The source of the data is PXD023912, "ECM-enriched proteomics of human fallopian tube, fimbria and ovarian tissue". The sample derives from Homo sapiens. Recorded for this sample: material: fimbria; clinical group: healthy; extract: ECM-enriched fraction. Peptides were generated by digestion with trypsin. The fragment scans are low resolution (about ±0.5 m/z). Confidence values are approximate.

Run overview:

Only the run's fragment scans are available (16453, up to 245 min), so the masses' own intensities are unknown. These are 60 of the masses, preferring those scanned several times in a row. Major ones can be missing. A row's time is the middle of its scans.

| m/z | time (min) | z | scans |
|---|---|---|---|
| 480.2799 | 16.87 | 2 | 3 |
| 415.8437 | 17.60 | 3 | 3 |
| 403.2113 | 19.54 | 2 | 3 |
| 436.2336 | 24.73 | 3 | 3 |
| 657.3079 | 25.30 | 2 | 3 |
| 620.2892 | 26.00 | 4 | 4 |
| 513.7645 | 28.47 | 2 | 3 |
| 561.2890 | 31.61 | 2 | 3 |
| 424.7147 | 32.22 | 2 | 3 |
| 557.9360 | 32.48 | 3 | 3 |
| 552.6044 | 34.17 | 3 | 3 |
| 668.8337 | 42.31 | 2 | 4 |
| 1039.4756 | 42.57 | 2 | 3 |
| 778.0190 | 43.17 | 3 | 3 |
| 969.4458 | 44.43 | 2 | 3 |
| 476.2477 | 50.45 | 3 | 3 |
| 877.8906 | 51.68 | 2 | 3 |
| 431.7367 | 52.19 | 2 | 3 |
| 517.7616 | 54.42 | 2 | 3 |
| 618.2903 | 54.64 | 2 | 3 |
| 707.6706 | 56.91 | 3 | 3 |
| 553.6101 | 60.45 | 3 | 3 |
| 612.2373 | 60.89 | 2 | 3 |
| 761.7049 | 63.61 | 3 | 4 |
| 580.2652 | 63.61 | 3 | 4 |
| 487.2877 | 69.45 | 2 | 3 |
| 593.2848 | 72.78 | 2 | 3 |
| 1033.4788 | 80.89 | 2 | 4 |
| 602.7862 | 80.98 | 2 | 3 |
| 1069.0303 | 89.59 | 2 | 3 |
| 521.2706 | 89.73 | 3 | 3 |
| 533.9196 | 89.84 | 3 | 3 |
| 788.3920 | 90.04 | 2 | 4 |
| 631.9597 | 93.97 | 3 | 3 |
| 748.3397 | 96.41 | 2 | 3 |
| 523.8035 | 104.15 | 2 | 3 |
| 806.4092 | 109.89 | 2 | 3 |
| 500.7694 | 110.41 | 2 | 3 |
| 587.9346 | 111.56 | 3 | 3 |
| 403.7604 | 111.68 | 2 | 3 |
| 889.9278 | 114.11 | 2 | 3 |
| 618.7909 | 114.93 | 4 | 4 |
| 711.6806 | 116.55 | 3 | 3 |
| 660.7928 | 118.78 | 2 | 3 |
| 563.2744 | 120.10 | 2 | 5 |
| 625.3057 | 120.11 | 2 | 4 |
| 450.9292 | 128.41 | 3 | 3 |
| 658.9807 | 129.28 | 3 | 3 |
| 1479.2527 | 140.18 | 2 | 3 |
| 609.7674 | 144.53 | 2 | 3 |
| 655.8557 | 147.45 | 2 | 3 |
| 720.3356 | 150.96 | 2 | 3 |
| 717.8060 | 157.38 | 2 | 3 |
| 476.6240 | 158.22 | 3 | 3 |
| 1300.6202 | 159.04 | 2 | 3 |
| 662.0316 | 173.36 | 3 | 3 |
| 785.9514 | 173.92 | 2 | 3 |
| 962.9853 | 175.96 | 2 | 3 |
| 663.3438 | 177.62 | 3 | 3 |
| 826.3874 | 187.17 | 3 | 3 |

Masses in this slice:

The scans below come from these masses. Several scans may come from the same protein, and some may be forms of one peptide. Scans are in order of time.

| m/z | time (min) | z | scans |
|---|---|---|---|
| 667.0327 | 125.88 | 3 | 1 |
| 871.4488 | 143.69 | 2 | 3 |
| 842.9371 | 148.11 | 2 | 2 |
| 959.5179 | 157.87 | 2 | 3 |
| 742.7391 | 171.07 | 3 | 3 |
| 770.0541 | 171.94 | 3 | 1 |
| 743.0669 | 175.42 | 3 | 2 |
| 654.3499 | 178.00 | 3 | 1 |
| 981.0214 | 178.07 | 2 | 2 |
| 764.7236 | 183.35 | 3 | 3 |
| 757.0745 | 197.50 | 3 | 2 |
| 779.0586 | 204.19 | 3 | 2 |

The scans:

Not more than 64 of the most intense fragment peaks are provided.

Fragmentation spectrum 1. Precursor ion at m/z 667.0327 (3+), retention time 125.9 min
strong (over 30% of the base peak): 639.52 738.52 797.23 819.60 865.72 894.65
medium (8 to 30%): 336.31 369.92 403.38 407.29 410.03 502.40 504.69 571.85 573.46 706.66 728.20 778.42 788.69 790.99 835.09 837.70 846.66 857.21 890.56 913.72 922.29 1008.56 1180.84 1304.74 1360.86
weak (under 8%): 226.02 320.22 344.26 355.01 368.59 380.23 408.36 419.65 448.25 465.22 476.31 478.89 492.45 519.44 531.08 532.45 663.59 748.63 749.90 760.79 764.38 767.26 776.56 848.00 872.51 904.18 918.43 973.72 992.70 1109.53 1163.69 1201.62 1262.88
Leading candidate: (carb)-IIHGNQIATNGVVHVIDR
Chance of being right: 85%
From: Periostin (POSTN, Q15063)
Fragment matches: y5(2+) at 320.22; y6(2+) at 369.92; y3 at 403.38; b3 at 407.29; y4 at 502.40; y9(2+) at 504.69; y5 at 639.52; y6 at 738.52; y15(2+) at 797.23; b7 at 819.60; y7 at 837.70; b16-H2O(2+) at 846.66; y16(2+) at 865.72; b8-H2O at 872.51; b8 at 890.56; y8 at 894.65; b17-H2O(2+) at 904.18; y17(2+) at 922.29; b9-H2O at 973.72; y9 at 1008.56; y11 at 1180.84; b13 at 1360.86

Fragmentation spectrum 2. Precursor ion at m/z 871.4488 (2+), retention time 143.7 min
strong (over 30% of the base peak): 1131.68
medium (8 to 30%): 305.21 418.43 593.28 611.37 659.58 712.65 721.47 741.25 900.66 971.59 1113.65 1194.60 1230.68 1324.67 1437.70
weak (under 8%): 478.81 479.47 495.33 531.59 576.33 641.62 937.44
Leading candidate: DQGPNVC(cam)ALQQILGTK
Chance of being right: 99%
From: Periostin (POSTN, Q15063)
Fragment matches: y3 at 305.21; y4 at 418.43; b5-NH3 at 495.33; y5 at 531.59; b6-H2O at 593.28; b6 at 611.37; y6-H2O at 641.62; y6 at 659.58; y13-H2O(2+) at 712.65; y13(2+) at 721.47; y14-H2O(2+) at 741.25; y8 at 900.66; b9-H2O at 937.44; y9 at 971.59; y10-H2O at 1113.65; y10 at 1131.68; b11-NH3 at 1194.60; y11 at 1230.68; b12 at 1324.67; b13 at 1437.70

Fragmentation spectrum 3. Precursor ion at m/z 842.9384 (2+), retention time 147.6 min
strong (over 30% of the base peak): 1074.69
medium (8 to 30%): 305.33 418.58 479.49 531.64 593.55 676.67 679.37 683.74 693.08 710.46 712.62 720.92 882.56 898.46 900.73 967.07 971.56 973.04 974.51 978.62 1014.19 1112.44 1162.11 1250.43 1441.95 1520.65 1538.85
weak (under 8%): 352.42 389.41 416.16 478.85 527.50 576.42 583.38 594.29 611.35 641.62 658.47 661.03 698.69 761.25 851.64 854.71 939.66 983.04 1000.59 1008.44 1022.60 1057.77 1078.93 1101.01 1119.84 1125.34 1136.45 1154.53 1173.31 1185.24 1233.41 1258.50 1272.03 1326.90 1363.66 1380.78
Against scan 2, the neutral mass is about 57.02 Da lighter. Recurring here: scan 2's b6, y3, y4, y5, y8 and y9. Moved by the same mass, divided by the ion's charge: that scan's b13 to 1380.78, y10 to 1074.69, y13(2+) to 693.08.
Leading candidate: DQGPNVCALQQILGTK
Chance of being right: 99%
From: Periostin (POSTN, Q15063)
Fragment matches: y3 at 305.33; y4 at 418.58; y5 at 531.64; a6 at 583.38; b6-H2O at 593.55; b6-NH3 at 594.29; b6 at 611.35; y6-H2O at 641.62; y13(2+) at 693.08; y14-H2O(2+) at 712.62; y8-H2O at 882.56; b9 at 898.46; y8 at 900.73; y9 at 971.56; y10-NH3 at 1057.77; y10 at 1074.69; b11 at 1154.53; b13-NH3 at 1363.66; b13 at 1380.78; y14 at 1441.95; b15 at 1538.85

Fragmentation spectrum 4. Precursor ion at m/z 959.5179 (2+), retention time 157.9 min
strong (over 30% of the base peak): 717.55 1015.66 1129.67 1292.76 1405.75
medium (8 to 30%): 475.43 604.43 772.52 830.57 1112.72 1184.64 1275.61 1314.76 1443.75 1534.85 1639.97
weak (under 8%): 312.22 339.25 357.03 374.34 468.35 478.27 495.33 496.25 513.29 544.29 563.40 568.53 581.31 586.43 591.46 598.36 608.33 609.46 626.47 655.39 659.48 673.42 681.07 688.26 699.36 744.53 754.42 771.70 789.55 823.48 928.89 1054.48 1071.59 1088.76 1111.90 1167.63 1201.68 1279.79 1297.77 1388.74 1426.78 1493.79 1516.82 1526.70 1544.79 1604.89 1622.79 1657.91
Leading candidate: VGLNELYNGQILETIGGK
Chance of being right: 99%
From: Periostin (POSTN, Q15063)
Fragment matches: y4 at 374.34; y5 at 475.43; b5-H2O at 495.33; b5-NH3 at 496.25; b5 at 513.29; y6-H2O at 586.43; a6 at 598.36; y6 at 604.43; b6-H2O at 608.33; b6-NH3 at 609.46; b6 at 626.47; y7 at 717.55; b7-NH3 at 772.52; b7 at 789.55; y8 at 830.57; y10 at 1015.66; b10-NH3 at 1071.59; y11-NH3 at 1112.72; y11 at 1129.67; b11-NH3 at 1184.64; b11 at 1201.68; y12-NH3 at 1275.61; y12 at 1292.76; b12-NH3 at 1297.77; b12 at 1314.76; y13-NH3 at 1388.74; y13 at 1405.75; b13-NH3 at 1426.78; b13 at 1443.75; y14 at 1534.85; b14 at 1544.79; b15-H2O at 1639.97; b15 at 1657.91

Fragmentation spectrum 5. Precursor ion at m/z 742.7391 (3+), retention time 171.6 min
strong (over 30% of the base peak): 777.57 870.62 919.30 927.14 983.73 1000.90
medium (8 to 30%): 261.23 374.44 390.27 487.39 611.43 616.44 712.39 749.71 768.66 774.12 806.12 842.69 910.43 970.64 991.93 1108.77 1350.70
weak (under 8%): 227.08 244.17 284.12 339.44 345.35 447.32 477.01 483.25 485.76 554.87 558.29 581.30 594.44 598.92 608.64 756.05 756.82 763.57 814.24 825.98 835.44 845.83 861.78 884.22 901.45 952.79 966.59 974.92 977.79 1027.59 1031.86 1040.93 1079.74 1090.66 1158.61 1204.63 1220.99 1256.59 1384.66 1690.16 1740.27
Leading candidate: LLYPADTPVGNDQLLEILNK
Chance of being right: 99%
From: Periostin (POSTN, Q15063)
Fragment matches: y2 at 261.23; y3 at 374.44; b3 at 390.27; y4 or b4 at 487.39; b5 at 558.29; y5 at 616.44; b14(2+) at 749.71; y14-H2O(2+) at 768.66; y14(2+) at 777.57; b15(2+) at 806.12; y15-H2O(2+) at 825.98; y7 at 842.69; b16(2+) or y16(2+) at 870.62; y17-H2O(2+) or y17-NH3(2+) at 910.43; y17(2+) at 919.30; b17(2+) at 927.14; y8 or b9 at 970.64; b18(2+) at 983.73; y18-H2O(2+) or y18-NH3(2+) at 991.93; y18(2+) at 1000.90; b10 at 1027.59; b12 at 1256.59; b13 at 1384.66

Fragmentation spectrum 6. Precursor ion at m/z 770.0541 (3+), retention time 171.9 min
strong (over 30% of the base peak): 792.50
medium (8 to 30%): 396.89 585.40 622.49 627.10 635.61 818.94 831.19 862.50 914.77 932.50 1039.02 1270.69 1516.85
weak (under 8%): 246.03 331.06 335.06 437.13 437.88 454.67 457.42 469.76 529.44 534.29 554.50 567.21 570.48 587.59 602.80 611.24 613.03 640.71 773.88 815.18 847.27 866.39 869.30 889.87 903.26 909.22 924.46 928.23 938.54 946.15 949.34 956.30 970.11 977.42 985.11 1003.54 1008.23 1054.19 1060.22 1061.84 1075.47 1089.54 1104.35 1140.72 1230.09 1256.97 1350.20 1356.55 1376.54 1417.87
Leading candidate: ELLTQP(ox)GDWTLFVPTNDAFK
Chance of being right: 40%
From: Periostin (POSTN, Q15063), if the peptide is right
Fragment matches: y7(2+) at 396.89; b4 at 457.42; b10-H2O(2+) at 570.48; b5 at 585.40; y11(2+) or b11-H2O(2+) at 627.10; b11(2+) at 635.61; y7 at 792.50; y15(2+) at 862.50; b16(2+) at 914.77; b18(2+) at 1008.23; b11 at 1270.69; b12 at 1417.87; b13 at 1516.85

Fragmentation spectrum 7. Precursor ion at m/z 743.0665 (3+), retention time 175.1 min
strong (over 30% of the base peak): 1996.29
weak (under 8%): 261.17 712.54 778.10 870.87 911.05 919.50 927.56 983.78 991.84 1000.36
Leading candidate: LLYPADTPVGN(deam)DQLLEILNK
Chance of being right: 40%
Next best: LLYPADTPVGNDQ(deam)LLEILNK (prob. 10%)
These differ only in where the modification sits.
From: Periostin (POSTN, Q15063), if the peptide is right
Fragment matches under the best match: y2 at 261.17; y17(2+) at 919.50; b17(2+) at 927.56; b18(2+) at 983.78

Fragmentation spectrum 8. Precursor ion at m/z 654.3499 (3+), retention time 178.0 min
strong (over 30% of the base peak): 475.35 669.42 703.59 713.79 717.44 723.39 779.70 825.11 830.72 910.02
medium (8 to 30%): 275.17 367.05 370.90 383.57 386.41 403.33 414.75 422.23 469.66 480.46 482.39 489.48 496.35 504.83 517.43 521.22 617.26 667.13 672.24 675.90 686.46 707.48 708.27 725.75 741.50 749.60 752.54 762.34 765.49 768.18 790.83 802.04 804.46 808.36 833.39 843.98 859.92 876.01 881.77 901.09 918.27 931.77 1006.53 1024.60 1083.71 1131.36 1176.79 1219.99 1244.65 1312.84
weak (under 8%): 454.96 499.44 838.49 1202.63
Relative to scan 4, the neutral mass is about 43.01 Da heavier. Recurring here: that scan's y5, y7 and y8. Shifted by that mass: scan 4's b6 to 669.42, b11 to 1244.65.
Leading candidate: (carb)-VGLNELYNGQILETIGGK
Chance of being right: 85%
From: Periostin (POSTN, Q15063)
Fragment matches: y5 at 475.35; y10-H2O(2+) at 499.44; b6 at 669.42; y13(2+) at 703.59; y7 at 717.44; y14(2+) at 768.18; a7 at 804.46; y15(2+) at 825.11; y8 at 830.72; y16(2+) at 881.77; y17(2+) at 910.02; b11 at 1244.65

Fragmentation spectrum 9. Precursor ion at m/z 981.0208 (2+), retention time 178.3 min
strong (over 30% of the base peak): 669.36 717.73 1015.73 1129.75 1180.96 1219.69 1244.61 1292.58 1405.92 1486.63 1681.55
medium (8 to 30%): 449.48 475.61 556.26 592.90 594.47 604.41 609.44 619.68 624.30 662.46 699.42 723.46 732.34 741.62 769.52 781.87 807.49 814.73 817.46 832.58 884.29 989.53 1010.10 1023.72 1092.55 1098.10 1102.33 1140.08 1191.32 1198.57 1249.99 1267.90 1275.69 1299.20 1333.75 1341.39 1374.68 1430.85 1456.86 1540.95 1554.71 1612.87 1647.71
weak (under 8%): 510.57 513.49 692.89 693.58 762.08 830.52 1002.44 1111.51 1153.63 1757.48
Same neutral mass as scan 8, in a different charge state and at about the same time. Shared peaks include scan 8's b6, b11, y5, y7 and y8.
Leading candidate: (carb)-VGLNELYNGQILETIGGK
Chance of being right: 85%
From: Periostin (POSTN, Q15063)
Fragment matches: y5 at 475.61; b5 at 556.26; y6 at 604.41; b6 at 669.36; y7-H2O at 699.42; y7 at 717.73; y8 at 830.52; b7 at 832.58; y10 at 1015.73; y11-H2O at 1111.51; y11 at 1129.75; b11 at 1244.61; y12-NH3 at 1275.69; y12 at 1292.58; y13 at 1405.92; b13 at 1486.63

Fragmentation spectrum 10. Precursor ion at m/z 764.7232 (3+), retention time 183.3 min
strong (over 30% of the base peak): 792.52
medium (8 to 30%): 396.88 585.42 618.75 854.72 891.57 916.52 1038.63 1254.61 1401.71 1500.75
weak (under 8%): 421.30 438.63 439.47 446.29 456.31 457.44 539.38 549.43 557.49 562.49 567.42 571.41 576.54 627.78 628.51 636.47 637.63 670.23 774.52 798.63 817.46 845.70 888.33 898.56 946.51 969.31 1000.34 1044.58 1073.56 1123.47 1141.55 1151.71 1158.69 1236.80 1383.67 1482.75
Leading candidate: ELLTQPGDWTLFVPTNDAFK
Chance of being right: 90%
From: Periostin (POSTN, Q15063)
Fragment matches: y7(2+) at 396.88; y8(2+) at 446.29; b5 at 585.42; b11-H2O(2+) or y11-NH3(2+) at 618.75; b11(2+) at 627.78; y7-H2O at 774.52; y7 at 792.52; y15-H2O(2+) at 845.70; y15(2+) at 854.72; y8 at 891.57; b18(2+) at 1000.34; y9 at 1038.63; b10 at 1141.55; y10 at 1151.71; b11-H2O at 1236.80; b11 at 1254.61; b12 at 1401.71; b13 at 1500.75

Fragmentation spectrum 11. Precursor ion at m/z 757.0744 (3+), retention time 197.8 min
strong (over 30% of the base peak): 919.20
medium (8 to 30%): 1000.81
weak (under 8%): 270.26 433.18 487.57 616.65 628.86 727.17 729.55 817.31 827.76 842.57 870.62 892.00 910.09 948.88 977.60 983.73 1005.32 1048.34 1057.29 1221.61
Against scan 5, the neutral mass is about 43.01 Da heavier. The peaks in common include that scan's y7, y17(2+) and y18(2+). Moved by the same mass, divided by the ion's charge: scan 5's b3 to 433.18, b17(2+) to 948.88, b18(2+) to 1005.32.
Leading candidate: (carb)-LLYPADTPVGNDQLLEILNK
Chance of being right: 85%
From: Periostin (POSTN, Q15063)
Fragment matches: b2 at 270.26; b3 at 433.18; y6 at 729.55; b7 at 817.31; y7 at 842.57; y16(2+) at 870.62; b16(2+) at 892.00; y17-H2O(2+) at 910.09; y17(2+) at 919.20; b17(2+) at 948.88; y18(2+) at 1000.81; b18(2+) at 1005.32; y19(2+) at 1057.29

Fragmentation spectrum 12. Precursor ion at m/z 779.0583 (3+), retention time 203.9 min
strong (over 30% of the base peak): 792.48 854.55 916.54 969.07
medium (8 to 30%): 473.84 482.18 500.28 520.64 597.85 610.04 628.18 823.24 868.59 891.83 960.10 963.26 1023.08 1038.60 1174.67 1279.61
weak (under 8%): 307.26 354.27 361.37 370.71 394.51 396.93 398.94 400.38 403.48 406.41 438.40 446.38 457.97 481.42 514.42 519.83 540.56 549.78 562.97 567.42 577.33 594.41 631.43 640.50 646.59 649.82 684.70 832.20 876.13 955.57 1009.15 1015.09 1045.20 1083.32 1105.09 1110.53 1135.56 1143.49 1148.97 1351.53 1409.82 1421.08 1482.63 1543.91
Leading candidate: (carb)-ELLTQPGDWTLFVPTNDAFK
Chance of being right: 40%
From: Periostin (POSTN, Q15063), if the peptide is right
Fragment matches: y7(2+) at 396.93; y8(2+) at 446.38; b4-H2O at 482.18; b4 at 500.28; y9(2+) at 519.83; y5-NH3 at 577.33; y5 at 594.41; b5 at 628.18; b11-H2O(2+) at 640.50; y7 at 792.48; y15(2+) at 854.55; y17-H2O(2+) at 960.10; y17(2+) at 969.07; y9 at 1038.60; b11-H2O at 1279.61; b13 at 1543.91

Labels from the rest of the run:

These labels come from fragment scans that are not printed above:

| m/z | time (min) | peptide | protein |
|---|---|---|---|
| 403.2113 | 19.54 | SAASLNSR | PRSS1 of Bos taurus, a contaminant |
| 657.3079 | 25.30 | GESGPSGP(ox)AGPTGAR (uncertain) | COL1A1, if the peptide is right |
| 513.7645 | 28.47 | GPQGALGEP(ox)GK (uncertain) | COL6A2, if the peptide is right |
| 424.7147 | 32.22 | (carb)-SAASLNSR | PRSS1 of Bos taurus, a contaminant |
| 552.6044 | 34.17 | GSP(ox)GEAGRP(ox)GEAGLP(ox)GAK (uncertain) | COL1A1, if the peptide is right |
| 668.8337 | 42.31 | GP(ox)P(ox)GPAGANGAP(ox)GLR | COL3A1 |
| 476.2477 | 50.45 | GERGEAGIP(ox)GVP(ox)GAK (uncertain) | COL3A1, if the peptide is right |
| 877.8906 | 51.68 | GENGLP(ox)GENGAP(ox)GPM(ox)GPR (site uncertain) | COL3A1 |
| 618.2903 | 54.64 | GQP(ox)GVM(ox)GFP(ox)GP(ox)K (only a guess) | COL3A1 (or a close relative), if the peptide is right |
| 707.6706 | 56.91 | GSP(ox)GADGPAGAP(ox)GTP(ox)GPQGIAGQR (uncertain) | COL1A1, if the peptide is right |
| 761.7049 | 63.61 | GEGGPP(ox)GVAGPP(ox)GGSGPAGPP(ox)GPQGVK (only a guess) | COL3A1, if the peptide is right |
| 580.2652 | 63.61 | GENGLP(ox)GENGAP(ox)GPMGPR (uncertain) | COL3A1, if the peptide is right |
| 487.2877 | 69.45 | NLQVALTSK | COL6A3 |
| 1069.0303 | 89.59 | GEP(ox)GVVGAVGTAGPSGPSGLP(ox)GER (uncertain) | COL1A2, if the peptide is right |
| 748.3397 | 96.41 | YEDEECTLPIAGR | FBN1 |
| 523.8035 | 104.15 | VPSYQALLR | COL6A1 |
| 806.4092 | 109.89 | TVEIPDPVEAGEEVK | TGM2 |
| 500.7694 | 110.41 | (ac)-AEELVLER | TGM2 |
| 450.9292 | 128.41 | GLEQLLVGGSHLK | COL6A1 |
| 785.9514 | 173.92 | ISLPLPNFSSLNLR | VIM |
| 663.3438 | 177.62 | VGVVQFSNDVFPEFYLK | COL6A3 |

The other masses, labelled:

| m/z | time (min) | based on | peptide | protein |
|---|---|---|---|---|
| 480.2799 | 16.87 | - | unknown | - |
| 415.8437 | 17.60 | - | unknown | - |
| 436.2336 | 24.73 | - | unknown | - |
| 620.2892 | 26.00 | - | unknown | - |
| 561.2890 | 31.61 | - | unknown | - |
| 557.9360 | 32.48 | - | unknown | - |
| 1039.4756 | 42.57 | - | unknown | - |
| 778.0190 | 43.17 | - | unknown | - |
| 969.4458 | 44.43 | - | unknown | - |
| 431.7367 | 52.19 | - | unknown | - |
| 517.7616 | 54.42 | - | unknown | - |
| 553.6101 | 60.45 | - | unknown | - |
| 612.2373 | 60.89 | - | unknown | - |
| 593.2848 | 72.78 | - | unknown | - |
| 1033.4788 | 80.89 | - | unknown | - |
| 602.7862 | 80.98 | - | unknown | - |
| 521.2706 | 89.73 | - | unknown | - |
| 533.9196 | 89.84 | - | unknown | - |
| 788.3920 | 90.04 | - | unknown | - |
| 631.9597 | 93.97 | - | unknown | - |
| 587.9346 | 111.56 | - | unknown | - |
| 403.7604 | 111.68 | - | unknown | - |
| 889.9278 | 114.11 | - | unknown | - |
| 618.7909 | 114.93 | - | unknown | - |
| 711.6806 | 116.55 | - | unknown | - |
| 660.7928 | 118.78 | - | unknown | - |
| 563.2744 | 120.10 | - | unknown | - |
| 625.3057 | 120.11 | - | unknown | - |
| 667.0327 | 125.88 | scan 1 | (carb)-IIHGNQIATNGVVHVIDR | POSTN |
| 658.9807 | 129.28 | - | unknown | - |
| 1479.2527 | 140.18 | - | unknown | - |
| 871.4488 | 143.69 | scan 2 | DQGPNVC(cam)ALQQILGTK | POSTN |
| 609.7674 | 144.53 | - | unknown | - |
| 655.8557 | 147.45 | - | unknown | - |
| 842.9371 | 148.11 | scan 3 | DQGPNVCALQQILGTK | POSTN |
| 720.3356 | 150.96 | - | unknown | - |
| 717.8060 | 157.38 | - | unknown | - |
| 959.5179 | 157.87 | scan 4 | VGLNELYNGQILETIGGK | POSTN |
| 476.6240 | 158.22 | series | probably an ethoxylated polymer, one of a series with steps of C2H4O | - |
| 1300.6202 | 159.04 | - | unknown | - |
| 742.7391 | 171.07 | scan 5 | LLYPADTPVGNDQLLEILNK | POSTN |
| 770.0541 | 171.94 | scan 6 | ELLTQP(ox)GDWTLFVPTNDAFK (only a guess) | POSTN, if the peptide is right |
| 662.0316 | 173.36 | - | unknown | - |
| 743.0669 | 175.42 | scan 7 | LLYPADTPVGN(deam)DQLLEILNK (only a guess) | POSTN, if the peptide is right |
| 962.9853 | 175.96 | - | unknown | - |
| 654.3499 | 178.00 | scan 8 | (carb)-VGLNELYNGQILETIGGK | POSTN |
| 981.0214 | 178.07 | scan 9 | (carb)-VGLNELYNGQILETIGGK | POSTN |
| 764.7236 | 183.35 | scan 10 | ELLTQPGDWTLFVPTNDAFK | POSTN |
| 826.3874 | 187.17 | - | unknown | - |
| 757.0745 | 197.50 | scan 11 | (carb)-LLYPADTPVGNDQLLEILNK | POSTN |
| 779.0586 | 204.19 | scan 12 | (carb)-ELLTQPGDWTLFVPTNDAFK (only a guess) | POSTN, if the peptide is right |

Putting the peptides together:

- Scans 1, 2, 3, 4, 5, 8, 9, 10 and 11: 5 peptides of Periostin (POSTN, Q15063). These scans cover residues 38-53, 211-228, 438-455, 523-542 and 627-646 of its 836 residues. Scans 6, 7 and 12 may belong here too.